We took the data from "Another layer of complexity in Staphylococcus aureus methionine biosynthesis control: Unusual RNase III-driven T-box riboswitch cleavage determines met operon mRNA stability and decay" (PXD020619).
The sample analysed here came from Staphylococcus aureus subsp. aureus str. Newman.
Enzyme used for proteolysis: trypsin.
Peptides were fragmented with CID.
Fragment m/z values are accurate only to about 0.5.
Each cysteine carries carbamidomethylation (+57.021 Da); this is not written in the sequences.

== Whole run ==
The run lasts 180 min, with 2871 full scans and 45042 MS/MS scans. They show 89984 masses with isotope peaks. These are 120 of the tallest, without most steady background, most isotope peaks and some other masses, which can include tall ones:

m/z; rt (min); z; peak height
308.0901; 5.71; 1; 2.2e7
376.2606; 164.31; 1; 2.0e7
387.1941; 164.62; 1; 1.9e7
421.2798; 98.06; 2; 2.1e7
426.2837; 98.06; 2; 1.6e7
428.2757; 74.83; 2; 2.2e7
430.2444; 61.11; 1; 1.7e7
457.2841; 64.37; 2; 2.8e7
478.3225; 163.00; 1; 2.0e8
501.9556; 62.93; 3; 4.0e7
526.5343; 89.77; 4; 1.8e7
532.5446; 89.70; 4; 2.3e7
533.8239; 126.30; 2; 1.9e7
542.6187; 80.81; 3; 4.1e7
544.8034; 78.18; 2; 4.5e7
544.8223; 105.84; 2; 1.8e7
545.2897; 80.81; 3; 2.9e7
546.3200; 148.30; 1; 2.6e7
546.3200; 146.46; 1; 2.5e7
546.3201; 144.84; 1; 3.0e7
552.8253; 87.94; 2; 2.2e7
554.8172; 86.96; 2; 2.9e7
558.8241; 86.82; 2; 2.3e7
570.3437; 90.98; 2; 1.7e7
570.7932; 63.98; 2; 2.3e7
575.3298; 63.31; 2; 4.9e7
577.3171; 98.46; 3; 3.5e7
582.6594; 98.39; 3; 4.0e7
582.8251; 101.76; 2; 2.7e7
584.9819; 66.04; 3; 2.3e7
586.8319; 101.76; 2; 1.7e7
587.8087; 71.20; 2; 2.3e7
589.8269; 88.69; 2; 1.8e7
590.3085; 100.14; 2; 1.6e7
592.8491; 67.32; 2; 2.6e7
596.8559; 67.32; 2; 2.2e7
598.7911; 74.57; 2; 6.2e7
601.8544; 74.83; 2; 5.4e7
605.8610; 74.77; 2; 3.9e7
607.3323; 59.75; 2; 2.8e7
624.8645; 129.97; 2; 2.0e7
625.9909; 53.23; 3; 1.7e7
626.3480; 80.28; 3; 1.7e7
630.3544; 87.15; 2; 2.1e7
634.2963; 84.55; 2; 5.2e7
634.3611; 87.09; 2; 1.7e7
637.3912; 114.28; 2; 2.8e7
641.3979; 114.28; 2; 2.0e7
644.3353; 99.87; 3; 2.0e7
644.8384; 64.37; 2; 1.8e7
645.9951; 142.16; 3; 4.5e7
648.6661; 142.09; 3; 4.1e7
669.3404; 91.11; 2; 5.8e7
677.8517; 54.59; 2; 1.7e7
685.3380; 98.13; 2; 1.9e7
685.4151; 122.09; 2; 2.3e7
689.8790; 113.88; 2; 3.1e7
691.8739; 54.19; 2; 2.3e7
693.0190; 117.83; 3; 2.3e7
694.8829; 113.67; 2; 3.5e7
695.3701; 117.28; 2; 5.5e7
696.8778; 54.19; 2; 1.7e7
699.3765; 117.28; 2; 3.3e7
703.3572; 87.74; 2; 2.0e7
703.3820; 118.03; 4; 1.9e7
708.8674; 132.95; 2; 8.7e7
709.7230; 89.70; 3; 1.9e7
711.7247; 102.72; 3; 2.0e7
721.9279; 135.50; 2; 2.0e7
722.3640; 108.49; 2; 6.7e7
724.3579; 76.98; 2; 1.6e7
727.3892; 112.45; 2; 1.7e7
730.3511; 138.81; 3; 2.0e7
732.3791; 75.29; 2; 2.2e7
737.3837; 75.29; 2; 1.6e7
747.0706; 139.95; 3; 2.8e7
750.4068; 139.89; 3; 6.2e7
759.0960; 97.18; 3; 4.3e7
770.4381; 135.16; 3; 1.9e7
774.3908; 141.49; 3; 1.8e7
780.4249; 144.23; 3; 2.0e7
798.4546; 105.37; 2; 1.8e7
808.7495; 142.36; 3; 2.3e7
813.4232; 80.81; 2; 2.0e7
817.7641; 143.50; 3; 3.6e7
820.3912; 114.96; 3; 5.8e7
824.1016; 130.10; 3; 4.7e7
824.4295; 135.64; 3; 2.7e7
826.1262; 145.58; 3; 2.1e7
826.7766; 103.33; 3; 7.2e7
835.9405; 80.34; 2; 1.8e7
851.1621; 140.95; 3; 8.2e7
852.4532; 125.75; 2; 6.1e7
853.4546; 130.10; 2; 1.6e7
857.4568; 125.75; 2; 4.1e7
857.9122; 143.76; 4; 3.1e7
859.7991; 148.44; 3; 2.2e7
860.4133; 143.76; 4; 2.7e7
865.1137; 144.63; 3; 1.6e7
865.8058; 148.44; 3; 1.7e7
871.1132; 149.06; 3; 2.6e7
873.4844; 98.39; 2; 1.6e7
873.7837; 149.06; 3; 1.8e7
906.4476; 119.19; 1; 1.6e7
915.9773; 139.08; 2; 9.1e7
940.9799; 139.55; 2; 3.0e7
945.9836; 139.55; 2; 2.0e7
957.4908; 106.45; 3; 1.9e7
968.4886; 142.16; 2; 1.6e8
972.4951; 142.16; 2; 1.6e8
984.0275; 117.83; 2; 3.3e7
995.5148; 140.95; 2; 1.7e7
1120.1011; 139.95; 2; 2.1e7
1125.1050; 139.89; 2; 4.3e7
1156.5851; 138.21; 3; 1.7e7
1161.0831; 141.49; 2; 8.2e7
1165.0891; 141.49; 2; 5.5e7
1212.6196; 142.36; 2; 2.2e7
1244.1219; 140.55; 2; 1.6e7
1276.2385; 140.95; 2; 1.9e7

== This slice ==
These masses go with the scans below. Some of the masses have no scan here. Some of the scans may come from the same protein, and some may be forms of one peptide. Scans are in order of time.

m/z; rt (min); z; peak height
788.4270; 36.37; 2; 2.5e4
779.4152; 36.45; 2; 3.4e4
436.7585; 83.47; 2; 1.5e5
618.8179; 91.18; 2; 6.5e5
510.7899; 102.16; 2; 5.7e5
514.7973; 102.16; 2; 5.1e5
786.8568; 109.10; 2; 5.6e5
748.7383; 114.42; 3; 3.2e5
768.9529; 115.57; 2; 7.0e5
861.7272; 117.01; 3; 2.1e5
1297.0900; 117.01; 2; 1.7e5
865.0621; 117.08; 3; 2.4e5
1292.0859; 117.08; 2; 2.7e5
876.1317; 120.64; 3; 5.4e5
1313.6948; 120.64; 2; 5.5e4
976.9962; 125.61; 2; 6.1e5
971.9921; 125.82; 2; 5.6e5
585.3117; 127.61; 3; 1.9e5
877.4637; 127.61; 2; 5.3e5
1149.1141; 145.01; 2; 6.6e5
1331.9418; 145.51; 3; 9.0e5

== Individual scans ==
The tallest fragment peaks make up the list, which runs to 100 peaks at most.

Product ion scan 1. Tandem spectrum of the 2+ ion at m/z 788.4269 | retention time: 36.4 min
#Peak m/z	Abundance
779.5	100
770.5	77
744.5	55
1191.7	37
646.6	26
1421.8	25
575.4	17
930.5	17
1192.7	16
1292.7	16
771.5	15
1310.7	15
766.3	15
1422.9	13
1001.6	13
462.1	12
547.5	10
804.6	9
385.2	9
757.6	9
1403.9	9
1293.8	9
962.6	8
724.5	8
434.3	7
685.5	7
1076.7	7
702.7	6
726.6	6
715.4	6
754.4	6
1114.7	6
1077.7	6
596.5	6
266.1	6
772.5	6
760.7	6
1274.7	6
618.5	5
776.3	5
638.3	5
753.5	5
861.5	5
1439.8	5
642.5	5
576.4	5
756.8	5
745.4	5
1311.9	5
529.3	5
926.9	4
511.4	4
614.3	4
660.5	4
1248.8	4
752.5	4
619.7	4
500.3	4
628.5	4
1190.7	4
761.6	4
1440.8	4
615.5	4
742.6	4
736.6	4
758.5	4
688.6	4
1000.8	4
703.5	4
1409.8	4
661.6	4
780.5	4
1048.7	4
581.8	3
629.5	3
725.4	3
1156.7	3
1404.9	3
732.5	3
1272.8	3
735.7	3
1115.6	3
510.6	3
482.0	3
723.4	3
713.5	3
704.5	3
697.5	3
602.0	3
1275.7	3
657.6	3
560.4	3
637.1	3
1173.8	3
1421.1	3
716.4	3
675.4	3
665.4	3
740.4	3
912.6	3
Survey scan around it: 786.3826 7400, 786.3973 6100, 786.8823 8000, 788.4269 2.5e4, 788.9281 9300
Matched peaks:
385.2: y3 +TEK[+8.0142]
500.3: y4 +D
614.3: y5 +N
715.4: y6 +T
930.5: y9 +GTG
1001.6: y10 +A
1114.7: y11 +I
1310.7: y13 +PV
1409.8: y14 +V
575.4: b5
646.6: b6 +A
804.6: b8 +GT
861.5: b9 +G
962.6: b10 +T
1076.7: b11 +N
1191.7: b12 +D
1292.7: b13 +T
1421.8: b14 +E
754.4: y7-18
628.5: b6-18
685.5: b7-18
1274.7: b13-18
1403.9: b14-18
434.3: a4
547.5: a5
618.5: a6
779.5: prec-18^2
576.4: b5 13C
716.4: y6 13C
1115.6: y11 13C
1192.7: b12 13C
1293.8: b13 13C
1311.9: y13 13C
1404.9: b14-18 13C
1422.9: b14 13C
First choice: R[+10.0083]VPVIAGTGTNDTEK[+8.0142] (confidence 0.99)

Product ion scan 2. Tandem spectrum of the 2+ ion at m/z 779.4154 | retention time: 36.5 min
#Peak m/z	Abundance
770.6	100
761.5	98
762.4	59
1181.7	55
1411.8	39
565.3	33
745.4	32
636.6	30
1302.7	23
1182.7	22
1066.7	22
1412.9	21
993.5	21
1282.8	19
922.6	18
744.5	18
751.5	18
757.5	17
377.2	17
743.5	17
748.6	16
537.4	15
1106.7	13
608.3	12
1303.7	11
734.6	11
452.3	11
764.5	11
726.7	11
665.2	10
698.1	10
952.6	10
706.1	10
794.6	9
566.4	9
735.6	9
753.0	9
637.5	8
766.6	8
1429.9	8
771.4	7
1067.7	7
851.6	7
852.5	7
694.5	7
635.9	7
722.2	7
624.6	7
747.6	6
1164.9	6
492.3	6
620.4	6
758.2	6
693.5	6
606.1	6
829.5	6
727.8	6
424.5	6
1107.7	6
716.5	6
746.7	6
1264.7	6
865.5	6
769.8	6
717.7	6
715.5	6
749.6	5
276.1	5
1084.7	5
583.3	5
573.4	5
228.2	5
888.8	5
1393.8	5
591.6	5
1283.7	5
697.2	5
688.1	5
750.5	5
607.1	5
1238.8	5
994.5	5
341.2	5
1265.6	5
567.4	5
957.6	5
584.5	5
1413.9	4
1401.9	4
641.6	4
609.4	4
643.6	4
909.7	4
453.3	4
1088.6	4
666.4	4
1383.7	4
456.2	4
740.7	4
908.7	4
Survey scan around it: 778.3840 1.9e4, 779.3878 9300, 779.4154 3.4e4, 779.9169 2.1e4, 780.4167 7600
Matched peaks:
276.1: y2 +EK
377.2: y3 +T
492.3: y4 +D
764.5: y7 +GTN
865.5: y8 +T
922.6: y9 +G
993.5: y10 +A
1106.7: y11 +I
1302.7: y13 +PV
1401.9: y14 +V
452.3: b4
565.3: b5 +I
636.6: b6 +A
693.5: b7 +G
794.6: b8 +T
851.6: b9 +G
952.6: b10 +T
1066.7: b11 +N
1181.7: b12 +D
1282.8: b13 +T
1411.8: b14 +E
1088.6: y11-18
1264.7: b13-18
1393.8: b14-18
228.2: a2
537.4: a5
766.6: a8
770.6: prec-18^2
453.3: b4 13C
566.4: b5 13C
637.5: b6 13C
994.5: y10 13C
1067.7: b11 13C
1107.7: y11 13C
1182.7: b12 13C
1283.7: b13 13C
1303.7: y13 13C
1412.9: b14 13C
First choice: RVPVIAGTGTNDTEK (confidence 0.99)

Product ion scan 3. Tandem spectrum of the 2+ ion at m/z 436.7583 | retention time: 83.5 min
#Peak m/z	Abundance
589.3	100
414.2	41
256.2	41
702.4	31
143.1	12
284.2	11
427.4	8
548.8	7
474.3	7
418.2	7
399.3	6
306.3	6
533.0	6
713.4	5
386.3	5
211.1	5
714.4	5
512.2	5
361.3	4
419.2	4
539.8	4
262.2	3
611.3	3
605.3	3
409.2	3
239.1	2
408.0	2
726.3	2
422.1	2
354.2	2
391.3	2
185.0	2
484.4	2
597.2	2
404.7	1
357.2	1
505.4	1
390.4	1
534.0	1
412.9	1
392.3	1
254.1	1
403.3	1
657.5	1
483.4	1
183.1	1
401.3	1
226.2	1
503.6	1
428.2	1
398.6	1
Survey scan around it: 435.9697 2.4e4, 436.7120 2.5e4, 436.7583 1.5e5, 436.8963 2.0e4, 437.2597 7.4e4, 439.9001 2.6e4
Matched peaks:
262.2: y2 +DK
361.3: y3 +V
474.3: y4 +L
589.3: y5 +D
702.4: y6 +I
284.2: b3 +AVI
399.3: b4 +D
512.2: b5 +L
611.3: b6 +V
726.3: b7 +D
143.1: a2
256.2: a3
First choice: AVIDLVDK (confidence 0.99)

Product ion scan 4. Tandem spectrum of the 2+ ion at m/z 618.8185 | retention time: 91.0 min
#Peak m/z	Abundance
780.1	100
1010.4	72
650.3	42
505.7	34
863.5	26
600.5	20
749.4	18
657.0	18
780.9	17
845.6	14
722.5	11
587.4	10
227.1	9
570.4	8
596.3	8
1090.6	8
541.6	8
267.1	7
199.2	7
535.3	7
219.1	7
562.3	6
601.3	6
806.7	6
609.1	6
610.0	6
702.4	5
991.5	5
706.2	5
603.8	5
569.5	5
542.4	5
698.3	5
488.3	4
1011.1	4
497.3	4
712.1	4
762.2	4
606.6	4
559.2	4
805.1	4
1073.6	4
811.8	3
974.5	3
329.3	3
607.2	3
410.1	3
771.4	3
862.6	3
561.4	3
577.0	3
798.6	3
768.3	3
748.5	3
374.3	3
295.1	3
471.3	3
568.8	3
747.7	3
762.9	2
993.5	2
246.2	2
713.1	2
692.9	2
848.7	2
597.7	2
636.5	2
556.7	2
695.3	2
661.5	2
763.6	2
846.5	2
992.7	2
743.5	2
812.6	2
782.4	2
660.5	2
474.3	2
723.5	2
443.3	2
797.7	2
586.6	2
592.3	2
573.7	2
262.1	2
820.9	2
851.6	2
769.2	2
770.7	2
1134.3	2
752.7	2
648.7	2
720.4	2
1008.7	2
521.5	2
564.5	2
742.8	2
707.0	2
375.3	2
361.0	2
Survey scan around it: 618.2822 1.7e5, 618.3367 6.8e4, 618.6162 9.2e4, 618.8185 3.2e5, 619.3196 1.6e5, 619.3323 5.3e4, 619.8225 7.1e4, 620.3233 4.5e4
Matched peaks:
246.2: y2 +VK
535.3: y4 +CE
650.3: y5 +D
749.4: y6 +V
863.5: y7 +N
1010.4: y8 +F
505.7: y8^2
227.1: b2 +LL
374.3: b3 +F
488.3: b4 +N
587.4: b5 +V
702.4: b6 +D
862.6: b7 +C
991.5: b8 +E
1090.6: b9 +V
471.3: b4-17
570.4: b5-17
974.5: b8-17
1073.6: b9-17
199.2: a2
992.7: b8 13C
First choice: LLFNVDCEVK (confidence 0.99)

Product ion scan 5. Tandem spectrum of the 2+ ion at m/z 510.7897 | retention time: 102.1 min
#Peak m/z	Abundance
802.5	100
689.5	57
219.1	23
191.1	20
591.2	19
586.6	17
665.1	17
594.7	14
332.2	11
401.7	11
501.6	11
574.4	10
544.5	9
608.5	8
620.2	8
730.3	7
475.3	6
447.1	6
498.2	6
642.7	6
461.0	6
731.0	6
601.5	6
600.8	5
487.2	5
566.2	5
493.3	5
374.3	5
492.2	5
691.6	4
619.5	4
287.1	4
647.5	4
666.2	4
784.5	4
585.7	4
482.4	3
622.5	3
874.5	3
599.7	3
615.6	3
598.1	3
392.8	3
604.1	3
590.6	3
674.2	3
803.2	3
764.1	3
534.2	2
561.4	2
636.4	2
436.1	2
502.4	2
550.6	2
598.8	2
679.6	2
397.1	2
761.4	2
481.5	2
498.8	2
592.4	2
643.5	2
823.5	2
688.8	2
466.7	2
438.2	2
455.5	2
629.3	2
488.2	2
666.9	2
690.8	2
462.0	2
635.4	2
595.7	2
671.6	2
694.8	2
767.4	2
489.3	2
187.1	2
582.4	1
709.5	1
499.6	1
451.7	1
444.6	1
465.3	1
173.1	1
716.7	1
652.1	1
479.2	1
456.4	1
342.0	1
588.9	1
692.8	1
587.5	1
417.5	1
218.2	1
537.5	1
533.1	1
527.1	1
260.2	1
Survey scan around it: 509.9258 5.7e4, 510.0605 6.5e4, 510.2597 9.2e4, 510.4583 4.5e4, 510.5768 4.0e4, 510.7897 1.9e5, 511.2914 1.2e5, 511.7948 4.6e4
Matched peaks:
374.3: y3 +NIK
487.2: y4 +L
574.4: y5 +S
689.5: y6 +D
802.5: y7 +L
401.7: y7^2
219.1: b2 +AF
332.2: b3 +L
447.1: b4 +D
534.2: b5 +S
647.5: b6 +L
761.4: b7 +N
874.5: b8 +I
784.5: y7-18
191.1: a2
501.6: prec-18^2
488.2: y4 13C
First choice: AFLDSLNIK (confidence 0.99)

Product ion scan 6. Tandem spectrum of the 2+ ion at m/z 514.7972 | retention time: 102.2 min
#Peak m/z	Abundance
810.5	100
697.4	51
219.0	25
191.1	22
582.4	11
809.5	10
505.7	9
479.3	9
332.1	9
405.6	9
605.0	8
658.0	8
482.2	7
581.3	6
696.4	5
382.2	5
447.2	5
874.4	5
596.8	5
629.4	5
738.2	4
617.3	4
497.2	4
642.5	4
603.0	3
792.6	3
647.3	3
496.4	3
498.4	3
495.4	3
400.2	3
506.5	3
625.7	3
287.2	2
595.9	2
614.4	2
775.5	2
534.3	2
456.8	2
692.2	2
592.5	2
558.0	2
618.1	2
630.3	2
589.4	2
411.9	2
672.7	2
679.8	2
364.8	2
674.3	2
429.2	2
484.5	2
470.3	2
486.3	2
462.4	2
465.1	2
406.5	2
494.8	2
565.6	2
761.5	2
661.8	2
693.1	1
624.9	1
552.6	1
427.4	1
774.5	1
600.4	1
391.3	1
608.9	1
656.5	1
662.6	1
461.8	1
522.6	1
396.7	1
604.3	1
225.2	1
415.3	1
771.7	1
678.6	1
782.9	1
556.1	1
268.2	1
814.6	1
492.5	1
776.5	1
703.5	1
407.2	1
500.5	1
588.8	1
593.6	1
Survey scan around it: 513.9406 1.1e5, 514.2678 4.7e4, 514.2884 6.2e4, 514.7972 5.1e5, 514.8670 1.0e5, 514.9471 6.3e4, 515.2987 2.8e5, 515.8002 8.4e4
Compared with scan 5, this peptide measures about 8.01 Da heavier. Shared peaks include scan 5's b2, b3, b4, b5, b6 and b8. Shifted by that mass: scan 5's y3 to 382.2, y4 to 495.4, y5 to 582.4, y6 to 697.4, y7 to 810.5.
Matched peaks:
382.2: y3 +NIK[+8.0142]
495.4: y4 +L
582.4: y5 +S
697.4: y6 +D
810.5: y7 +L
405.6: y7^2
479.3: y8^2 +F
219.0: b2 +AF
332.1: b3 +L
447.2: b4 +D
534.3: b5 +S
647.3: b6 +L
874.4: b8 +NI
629.4: b6-18
191.1: a2
505.7: prec-18^2
630.3: b6-18 13C
First choice: AFLDSLNIK[+8.0142] (confidence 0.99)

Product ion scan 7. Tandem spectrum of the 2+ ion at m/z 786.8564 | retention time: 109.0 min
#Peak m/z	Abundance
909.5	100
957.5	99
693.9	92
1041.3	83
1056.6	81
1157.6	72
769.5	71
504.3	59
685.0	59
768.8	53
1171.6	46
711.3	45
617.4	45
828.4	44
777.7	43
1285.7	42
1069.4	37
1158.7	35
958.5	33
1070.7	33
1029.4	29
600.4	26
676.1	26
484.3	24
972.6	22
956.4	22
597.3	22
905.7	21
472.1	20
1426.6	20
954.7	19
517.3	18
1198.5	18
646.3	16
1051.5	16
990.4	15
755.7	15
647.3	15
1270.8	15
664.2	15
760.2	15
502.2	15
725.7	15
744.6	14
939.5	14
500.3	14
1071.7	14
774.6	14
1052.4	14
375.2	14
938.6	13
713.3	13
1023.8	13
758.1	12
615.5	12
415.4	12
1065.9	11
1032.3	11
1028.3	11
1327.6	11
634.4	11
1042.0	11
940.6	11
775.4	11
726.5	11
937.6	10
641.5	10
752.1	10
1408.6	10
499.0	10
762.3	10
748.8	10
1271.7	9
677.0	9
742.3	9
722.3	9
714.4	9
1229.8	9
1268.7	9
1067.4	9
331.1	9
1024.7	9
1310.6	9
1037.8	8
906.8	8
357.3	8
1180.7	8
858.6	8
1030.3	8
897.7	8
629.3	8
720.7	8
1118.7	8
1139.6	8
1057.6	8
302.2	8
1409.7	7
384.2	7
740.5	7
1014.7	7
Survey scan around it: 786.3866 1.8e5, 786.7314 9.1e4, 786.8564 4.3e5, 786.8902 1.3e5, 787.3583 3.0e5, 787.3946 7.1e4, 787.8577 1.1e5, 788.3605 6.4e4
Matched peaks:
375.2: y3 +EVK
504.3: y4 +E
617.4: y5 +L
909.5: y7 +EY
1056.6: y8 +F
1171.6: y9 +D
1285.7: y10 +N
693.9: y11^2 +T
517.3: b5
664.2: b6 +F
956.4: b8 +EY
1069.4: b9 +L
1198.5: b10 +E
1327.6: b11 +E
1426.6: b12 +V
357.3: y3-18
600.4: y5-17
384.2: b4-18
500.3: b5-17
646.3: b6-18
939.5: b8-17
1051.5: b9-18
1408.6: b12-18
777.7: prec-18^2
940.6: b8-17 13C
1052.4: b9-18 13C
1057.6: y8 13C
First choice: DATNDFEYLEEVK (confidence 0.99)

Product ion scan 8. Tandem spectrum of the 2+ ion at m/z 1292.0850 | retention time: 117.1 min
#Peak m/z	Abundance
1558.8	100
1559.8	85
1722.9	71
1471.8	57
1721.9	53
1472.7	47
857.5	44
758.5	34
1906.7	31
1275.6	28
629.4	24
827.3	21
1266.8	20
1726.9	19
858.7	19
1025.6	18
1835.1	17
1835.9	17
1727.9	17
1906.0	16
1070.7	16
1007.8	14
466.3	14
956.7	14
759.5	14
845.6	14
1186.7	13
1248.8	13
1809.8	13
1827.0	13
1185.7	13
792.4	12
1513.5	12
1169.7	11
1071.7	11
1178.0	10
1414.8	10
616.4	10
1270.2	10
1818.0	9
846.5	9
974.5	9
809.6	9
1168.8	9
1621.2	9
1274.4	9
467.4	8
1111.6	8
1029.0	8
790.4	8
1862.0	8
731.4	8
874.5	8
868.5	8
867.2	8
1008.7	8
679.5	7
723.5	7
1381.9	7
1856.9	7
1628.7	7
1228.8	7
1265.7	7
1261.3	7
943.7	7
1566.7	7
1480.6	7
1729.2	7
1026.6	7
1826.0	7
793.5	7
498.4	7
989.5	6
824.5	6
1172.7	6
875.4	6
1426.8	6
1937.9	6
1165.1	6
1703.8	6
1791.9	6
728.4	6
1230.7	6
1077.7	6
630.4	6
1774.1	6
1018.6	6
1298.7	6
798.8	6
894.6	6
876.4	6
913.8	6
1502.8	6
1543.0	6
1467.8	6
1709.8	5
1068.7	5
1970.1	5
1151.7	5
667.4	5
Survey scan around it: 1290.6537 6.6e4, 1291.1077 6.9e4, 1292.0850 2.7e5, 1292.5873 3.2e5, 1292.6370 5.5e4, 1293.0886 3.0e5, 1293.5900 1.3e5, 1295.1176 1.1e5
Matched peaks:
466.3: y3 +YQR
629.4: y4 +Y
758.5: y5 +E
857.5: y6 +V
956.7: y7 +V
1070.7: y8 +N
1185.7: y9 +D
1414.8: y11 +ND
1471.8: y12 +G
1558.8: y13 +S
1721.9: y14 +Y
1835.1: y15 +L
1906.0: y16 +A
1025.6: b9
1169.7: b11 +SG
1726.9: b16
1826.0: b17 +V
1703.8: y14-18
1818.0: y15-17
731.4: b7-18
845.6: b8-17
1151.7: b11-18
1265.7: b12-18
1266.8: b12-17
1709.8: b16-17
1937.9: b18-17
630.4: y4 13C
759.5: y5 13C
846.5: b8-17 13C
858.7: y6 13C
1026.6: b9 13C
1071.7: y8 13C
1472.7: y12 13C
1559.8: y13 13C
1727.9: b16 13C
1835.9: y15 13C
First choice: IDTNSFALYSGNDDNVVEYYQR (confidence 0.99)

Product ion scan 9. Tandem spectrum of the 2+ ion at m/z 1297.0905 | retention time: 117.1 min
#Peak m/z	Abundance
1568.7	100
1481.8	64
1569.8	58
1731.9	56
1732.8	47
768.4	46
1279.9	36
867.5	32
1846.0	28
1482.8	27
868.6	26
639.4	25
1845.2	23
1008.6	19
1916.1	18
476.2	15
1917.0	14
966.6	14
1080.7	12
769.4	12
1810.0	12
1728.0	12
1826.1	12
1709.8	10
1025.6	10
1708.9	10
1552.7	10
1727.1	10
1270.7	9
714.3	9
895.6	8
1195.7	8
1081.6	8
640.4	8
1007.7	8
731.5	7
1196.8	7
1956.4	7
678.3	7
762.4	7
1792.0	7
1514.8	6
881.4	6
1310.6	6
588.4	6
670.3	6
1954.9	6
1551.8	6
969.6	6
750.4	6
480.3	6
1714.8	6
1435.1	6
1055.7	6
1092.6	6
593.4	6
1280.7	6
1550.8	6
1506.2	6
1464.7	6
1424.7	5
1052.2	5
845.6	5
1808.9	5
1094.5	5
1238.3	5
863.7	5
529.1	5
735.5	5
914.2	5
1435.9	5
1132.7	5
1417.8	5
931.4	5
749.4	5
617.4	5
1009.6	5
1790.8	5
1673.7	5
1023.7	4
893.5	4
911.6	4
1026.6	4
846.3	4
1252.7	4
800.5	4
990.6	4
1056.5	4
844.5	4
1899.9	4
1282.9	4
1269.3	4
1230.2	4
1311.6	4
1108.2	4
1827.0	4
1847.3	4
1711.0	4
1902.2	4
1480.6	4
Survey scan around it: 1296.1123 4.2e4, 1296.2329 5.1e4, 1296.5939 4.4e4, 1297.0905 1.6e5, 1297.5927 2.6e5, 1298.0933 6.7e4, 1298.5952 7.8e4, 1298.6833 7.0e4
Against scan 8, this peptide measures about 10.01 Da heavier. Shared peaks include that scan's b9, b16 and b17. Moved by the same mass: that scan's y3 to 476.2, y4 to 639.4, y5 to 768.4, y6 to 867.5, y7 to 966.6.
Matched peaks:
476.2: y3 +YQR[+10.0083]
639.4: y4 +Y
768.4: y5 +E
867.5: y6 +V
966.6: y7 +V
1080.7: y8 +N
1195.7: y9 +D
1310.6: y10 +D
1424.7: y11 +N
1481.8: y12 +G
1568.7: y13 +S
1731.9: y14 +Y
1845.2: y15 +L
1916.1: y16 +A
1132.7: y19^2 +NSF
678.3: b6
749.4: b7 +A
1025.6: b9 +LY
1727.1: b16
1826.1: b17 +V
1954.9: b18 +E
750.4: y5-18
1464.7: y12-17
1550.8: y13-18
1551.8: y13-17
1714.8: y14-17
731.5: b7-18
844.5: b8-18
845.6: b8-17
1007.7: b9-18
1008.6: b9-17
1094.5: b10-18
1708.9: b16-18
1808.9: b17-17
640.4: y4 13C
769.4: y5 13C
1009.6: b9-17 13C
1026.6: b9 13C
1081.6: y8 13C
1196.8: y9 13C
1311.6: y10 13C
1482.8: y12 13C
1569.8: y13 13C
1728.0: b16 13C
1732.8: y14 13C
1846.0: y15 13C
1917.0: y16 13C
First choice: IDTNSFALYSGNDDNVVEYYQR[+10.0083] (confidence 0.99)

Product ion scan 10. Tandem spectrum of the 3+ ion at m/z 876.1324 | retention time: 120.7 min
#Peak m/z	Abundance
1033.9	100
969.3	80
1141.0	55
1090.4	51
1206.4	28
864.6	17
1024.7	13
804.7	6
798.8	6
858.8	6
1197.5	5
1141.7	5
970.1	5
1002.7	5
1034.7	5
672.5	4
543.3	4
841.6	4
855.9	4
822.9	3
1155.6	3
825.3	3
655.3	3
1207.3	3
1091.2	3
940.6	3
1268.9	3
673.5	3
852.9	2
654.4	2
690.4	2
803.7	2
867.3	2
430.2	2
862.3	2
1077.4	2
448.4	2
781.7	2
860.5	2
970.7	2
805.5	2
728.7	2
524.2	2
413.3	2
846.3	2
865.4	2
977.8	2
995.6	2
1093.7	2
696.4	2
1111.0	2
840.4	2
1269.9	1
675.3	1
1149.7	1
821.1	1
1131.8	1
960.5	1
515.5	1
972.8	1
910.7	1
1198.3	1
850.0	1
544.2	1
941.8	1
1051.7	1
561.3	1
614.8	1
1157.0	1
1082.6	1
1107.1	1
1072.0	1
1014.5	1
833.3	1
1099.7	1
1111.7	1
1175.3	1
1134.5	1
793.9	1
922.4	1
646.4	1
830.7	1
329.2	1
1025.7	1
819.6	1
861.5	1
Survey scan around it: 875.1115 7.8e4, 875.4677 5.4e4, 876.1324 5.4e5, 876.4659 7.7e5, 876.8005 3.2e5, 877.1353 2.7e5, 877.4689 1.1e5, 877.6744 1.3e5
Matched peaks:
803.7: y7
940.6: y8 +H
1155.6: y10 +SQ
1268.9: y11 +L
855.9: y15^2
969.3: y17^2 +PE
1033.9: y18^2 +E
1090.4: y19^2 +I
1141.0: y20^2 +T
1206.4: y21^2 +M
448.4: b4
690.4: b6 +IE
1024.7: y18-18^2
941.8: y8 13C
1269.9: y11 13C
First choice: TNMTIEPETVEILSQHPYIVALK (confidence 0.99)

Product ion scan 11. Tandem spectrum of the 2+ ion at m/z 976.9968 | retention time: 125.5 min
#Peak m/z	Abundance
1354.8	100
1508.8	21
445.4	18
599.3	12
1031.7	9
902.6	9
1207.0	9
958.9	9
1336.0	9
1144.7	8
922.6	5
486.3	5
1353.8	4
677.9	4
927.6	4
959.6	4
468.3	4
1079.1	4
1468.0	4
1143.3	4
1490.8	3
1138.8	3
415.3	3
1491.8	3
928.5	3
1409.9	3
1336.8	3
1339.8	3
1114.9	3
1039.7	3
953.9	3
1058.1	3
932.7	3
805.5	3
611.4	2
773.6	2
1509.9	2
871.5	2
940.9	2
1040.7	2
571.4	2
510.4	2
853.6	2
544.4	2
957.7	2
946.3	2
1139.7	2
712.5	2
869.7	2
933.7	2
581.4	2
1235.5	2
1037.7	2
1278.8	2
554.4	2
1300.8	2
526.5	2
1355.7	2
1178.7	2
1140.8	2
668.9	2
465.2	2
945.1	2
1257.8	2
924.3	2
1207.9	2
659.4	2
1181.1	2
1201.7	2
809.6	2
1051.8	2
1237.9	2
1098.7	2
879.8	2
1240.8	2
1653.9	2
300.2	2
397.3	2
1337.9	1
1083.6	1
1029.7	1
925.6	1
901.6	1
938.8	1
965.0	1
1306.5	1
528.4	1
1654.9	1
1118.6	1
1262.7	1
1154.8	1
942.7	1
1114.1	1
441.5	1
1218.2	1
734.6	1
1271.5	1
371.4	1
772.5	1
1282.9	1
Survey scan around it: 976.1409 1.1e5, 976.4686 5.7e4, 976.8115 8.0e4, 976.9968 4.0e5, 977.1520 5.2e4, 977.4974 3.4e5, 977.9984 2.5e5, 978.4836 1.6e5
Matched peaks:
445.4: y3 +PYR[+10.0083]
544.4: y4 +V
902.6: y7 +END
1031.7: y8 +E
1144.7: y9 +L
1354.8: y11 +PI
677.9: y11^2
1468.0: y12 +L
415.3: b4
486.3: b5 +A
599.3: b6 +L
922.6: b9 +PIL
1409.9: b13
1508.8: b14 +V
1336.8: y11-18
468.3: b5-18
581.4: b6-18
1490.8: b14-18
571.4: a6
1337.9: y11-18 13C
1355.7: y11 13C
1509.9: b14 13C
First choice: ADIDALPILEENDVPYR[+10.0083] (confidence 0.99)

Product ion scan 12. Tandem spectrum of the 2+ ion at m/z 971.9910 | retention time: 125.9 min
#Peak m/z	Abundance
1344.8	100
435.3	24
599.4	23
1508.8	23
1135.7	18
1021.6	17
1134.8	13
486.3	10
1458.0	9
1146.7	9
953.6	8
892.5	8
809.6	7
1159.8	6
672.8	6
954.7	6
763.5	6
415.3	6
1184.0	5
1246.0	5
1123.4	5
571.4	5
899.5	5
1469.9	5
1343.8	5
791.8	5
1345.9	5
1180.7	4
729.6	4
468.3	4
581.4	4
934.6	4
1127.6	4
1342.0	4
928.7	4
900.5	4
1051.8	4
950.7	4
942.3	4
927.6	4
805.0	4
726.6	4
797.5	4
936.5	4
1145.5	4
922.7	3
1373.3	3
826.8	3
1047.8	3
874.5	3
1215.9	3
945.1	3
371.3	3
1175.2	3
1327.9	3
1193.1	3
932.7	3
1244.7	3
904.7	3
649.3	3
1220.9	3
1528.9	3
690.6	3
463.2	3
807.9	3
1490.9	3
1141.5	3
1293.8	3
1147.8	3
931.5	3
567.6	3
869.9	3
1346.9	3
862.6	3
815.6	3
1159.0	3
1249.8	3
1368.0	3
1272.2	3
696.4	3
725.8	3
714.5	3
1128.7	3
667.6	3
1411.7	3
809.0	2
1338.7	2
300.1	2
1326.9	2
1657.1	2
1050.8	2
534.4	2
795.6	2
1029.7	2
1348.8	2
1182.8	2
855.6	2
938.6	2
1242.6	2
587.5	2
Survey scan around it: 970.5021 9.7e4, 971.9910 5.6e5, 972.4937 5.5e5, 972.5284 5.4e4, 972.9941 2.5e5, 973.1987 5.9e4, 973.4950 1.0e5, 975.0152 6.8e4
Against scan 11, the neutral mass is about 10.01 Da lighter. The peaks in common include scan 11's b4, b5, b6, b9 and b14. Moved by the same mass: that scan's y3 to 435.3, y4 to 534.4, y7 to 892.5, y8 to 1021.6, y9 to 1134.8.
Matched peaks:
435.3: y3 +PYR
534.4: y4 +V
763.5: y6 +ND
892.5: y7 +E
1021.6: y8 +E
1134.8: y9 +L
1344.8: y11 +PI
1458.0: y12 +L
1528.9: y13 +A
415.3: b4
486.3: b5 +A
599.4: b6 +L
696.4: b7 +P
809.6: b8 +I
922.7: b9 +L
1051.8: b10 +E
1180.7: b11 +E
1508.8: b14 +NDV
874.5: y7-18
1326.9: y11-18
468.3: b5-18
581.4: b6-18
904.7: b9-18
1490.9: b14-18
571.4: a6
1345.9: y11 13C
First choice: ADIDALPILEENDVPYR (confidence 0.99)

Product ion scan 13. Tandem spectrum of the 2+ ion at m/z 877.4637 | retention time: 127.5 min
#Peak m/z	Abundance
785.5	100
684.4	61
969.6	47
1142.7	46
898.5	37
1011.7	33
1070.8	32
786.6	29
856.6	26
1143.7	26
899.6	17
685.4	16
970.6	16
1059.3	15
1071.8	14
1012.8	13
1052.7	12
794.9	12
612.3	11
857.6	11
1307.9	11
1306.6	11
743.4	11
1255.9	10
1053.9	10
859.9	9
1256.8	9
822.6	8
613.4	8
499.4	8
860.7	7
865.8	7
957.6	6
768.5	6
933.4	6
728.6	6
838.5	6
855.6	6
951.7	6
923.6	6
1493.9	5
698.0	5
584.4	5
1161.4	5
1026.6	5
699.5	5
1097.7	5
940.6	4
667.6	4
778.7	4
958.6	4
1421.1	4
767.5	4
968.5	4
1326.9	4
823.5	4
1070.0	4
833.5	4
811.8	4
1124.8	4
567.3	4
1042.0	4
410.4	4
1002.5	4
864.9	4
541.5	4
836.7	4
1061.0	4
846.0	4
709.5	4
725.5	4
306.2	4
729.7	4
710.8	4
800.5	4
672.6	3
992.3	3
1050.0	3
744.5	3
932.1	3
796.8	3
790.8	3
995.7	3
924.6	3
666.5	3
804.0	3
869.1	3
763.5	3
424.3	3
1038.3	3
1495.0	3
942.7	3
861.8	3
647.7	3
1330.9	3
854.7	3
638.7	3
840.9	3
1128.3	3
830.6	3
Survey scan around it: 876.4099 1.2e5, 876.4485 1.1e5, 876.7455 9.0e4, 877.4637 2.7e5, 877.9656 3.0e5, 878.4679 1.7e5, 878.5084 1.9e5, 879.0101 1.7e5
Matched peaks:
424.3: y3 +YNK
684.4: y5 +PY
785.5: y6 +T
898.5: y7 +I
1011.7: y8 +L
1142.7: y9 +M
1255.9: y10 +I
499.4: b6
612.3: b7 +I
743.4: b8 +M
856.6: b9 +L
969.6: b10 +I
1070.8: b11 +T
1330.9: b13 +PY
1493.9: b14 +Y
666.5: y5-18
767.5: y6-18
768.5: y6-17
1124.8: y9-18
410.4: b5-18
725.5: b8-18
838.5: b9-18
1052.7: b11-18
584.4: a7
685.4: y5 13C
744.5: b8 13C
786.6: y6 13C
857.6: b9 13C
899.6: y7 13C
970.6: b10 13C
1012.8: y8 13C
1071.8: b11 13C
1143.7: y9 13C
1256.8: y10 13C
First choice: ALGADAIMLITPYYNK (confidence 0.99)

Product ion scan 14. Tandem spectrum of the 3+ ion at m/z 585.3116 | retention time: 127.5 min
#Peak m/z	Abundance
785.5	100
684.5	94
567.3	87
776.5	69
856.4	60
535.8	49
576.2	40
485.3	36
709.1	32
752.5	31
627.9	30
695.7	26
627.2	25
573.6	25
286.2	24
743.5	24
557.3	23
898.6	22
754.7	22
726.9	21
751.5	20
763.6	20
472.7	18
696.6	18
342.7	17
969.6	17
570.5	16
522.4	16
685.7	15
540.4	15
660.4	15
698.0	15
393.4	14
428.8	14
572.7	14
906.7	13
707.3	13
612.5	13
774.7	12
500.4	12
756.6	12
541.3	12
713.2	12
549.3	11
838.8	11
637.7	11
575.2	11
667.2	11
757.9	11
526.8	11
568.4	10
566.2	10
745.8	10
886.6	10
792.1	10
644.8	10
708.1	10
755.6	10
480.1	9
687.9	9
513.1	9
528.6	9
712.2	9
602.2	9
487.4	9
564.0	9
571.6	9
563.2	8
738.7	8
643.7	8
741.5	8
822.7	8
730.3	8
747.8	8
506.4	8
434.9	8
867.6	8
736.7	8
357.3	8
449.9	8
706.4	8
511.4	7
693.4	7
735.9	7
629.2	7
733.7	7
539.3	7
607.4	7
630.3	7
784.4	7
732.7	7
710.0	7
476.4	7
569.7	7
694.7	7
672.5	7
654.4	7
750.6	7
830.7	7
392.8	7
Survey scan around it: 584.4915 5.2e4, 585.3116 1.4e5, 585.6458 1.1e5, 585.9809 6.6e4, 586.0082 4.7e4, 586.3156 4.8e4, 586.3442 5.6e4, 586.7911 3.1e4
Same neutral mass as scan 13, at another charge and at about the same time. The peaks in common include that scan's b7, b8, b9, b10, y5, y6 and y7.
Matched peaks:
684.5: y5
785.5: y6 +T
898.6: y7 +I
449.9: y7^2
506.4: y8^2 +L
612.5: b7
743.5: b8 +M
856.4: b9 +L
969.6: b10 +I
485.3: b10^2
535.8: b11^2 +T
476.4: b10-18^2
685.7: y5 13C
First choice: ALGADAIMLITPYYNK (confidence 0.90)

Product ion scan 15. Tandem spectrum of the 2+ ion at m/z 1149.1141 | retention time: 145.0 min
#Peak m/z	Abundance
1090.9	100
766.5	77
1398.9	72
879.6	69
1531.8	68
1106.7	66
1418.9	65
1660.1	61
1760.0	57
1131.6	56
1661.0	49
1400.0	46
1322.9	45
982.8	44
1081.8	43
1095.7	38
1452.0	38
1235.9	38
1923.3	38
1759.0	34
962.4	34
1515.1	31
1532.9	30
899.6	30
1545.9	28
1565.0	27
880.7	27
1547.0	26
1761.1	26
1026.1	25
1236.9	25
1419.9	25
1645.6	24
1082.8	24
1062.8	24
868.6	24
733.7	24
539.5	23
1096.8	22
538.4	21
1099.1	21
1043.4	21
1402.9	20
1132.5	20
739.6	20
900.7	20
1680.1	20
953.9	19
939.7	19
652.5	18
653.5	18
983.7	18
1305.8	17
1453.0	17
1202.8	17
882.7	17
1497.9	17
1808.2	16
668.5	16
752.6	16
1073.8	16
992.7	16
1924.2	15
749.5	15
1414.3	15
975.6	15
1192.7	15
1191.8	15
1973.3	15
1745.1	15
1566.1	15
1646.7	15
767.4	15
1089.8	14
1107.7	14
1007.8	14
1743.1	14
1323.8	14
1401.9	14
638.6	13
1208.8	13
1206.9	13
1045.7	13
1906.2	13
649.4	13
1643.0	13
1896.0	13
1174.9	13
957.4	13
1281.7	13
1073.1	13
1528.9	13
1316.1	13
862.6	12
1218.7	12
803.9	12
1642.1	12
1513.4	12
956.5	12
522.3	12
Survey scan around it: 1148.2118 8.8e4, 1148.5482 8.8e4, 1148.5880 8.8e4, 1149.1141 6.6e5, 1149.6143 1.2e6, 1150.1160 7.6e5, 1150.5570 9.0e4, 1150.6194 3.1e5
Matched peaks:
538.4: y4
652.5: y5 +N
766.5: y6 +N
879.6: y7 +L
992.7: y8 +L
1106.7: y9 +N
1235.9: y10 +E
1398.9: y11 +Y
1545.9: y12 +F
1660.1: y13 +N
1759.0: y14 +V
1043.4: y17^2 +INV
539.5: b5
638.6: b6 +V
752.6: b7 +N
899.6: b8 +F
1062.8: b9 +Y
1191.8: b10 +E
1305.8: b11 +N
1418.9: b12 +L
1531.8: b13 +L
1760.0: b15 +NN
1923.3: b16 +Y
749.5: y6-17
862.6: y7-17
975.6: y8-17
1218.7: y10-17
1528.9: y12-17
882.7: b8-17
1045.7: b9-17
1401.9: b12-17
1743.1: b15-17
1090.9: b18^2 or y18-18^2
767.4: y6 13C
880.7: y7 13C
900.7: b8 13C
1107.7: y9 13C
1236.9: y10 13C
1400.0: y11 13C
1419.9: b12 13C
1532.9: b13 13C
1547.0: y12 13C
1661.0: y13 13C
1761.1: b15 13C
1924.2: b16 13C
First choice: VLINVVNFYENLLNNYKEV (confidence 0.99)

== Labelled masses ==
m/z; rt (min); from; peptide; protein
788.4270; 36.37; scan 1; R[+10.0083]VPVIAGTGTNDTEK[+8.0142]; dapA
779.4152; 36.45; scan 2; RVPVIAGTGTNDTEK; dapA
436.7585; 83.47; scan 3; AVIDLVDK; a variant or close relative of dapA
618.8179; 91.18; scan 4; LLFNVDCEVK; hipO
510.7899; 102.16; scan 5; AFLDSLNIK; hipO
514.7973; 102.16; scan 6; AFLDSLNIK[+8.0142]; hipO
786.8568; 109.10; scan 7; DATNDFEYLEEVK; dapA
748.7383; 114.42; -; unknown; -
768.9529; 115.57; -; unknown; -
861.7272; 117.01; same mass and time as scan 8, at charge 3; IDTNSFALYSGNDDNVVEYYQR; dapA
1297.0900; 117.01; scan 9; IDTNSFALYSGNDDNVVEYYQR[+10.0083]; dapA
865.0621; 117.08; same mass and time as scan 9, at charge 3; IDTNSFALYSGNDDNVVEYYQR[+10.0083]; dapA
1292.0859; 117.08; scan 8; IDTNSFALYSGNDDNVVEYYQR; dapA
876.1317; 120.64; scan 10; TNMTIEPETVEILSQHPYIVALK; dapA
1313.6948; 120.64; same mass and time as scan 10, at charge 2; TNMTIEPETVEILSQHPYIVALK; dapA
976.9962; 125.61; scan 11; ADIDALPILEENDVPYR[+10.0083]; hipO
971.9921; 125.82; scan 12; ADIDALPILEENDVPYR; hipO
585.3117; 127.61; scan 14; ALGADAIMLITPYYNK; dapA
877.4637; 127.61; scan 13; ALGADAIMLITPYYNK; dapA
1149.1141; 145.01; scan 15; VLINVVNFYENLLNNYKEV; hipO
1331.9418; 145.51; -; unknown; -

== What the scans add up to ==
- Scans 1, 2, 3, 7, 8, 9, 10, 13 and 14: 6 peptides of 4-hydroxy-tetrahydrodipicolinate synthase (dapA, A6QGU6) or of its close relatives.
- Scans 4, 5, 6, 11, 12 and 15: 4 peptides of Hippurate hydrolase (hipO, A0A0H3K820). These scans cover residues 33-41, 66-82, 275-284 and 365-383 of its 383 residues.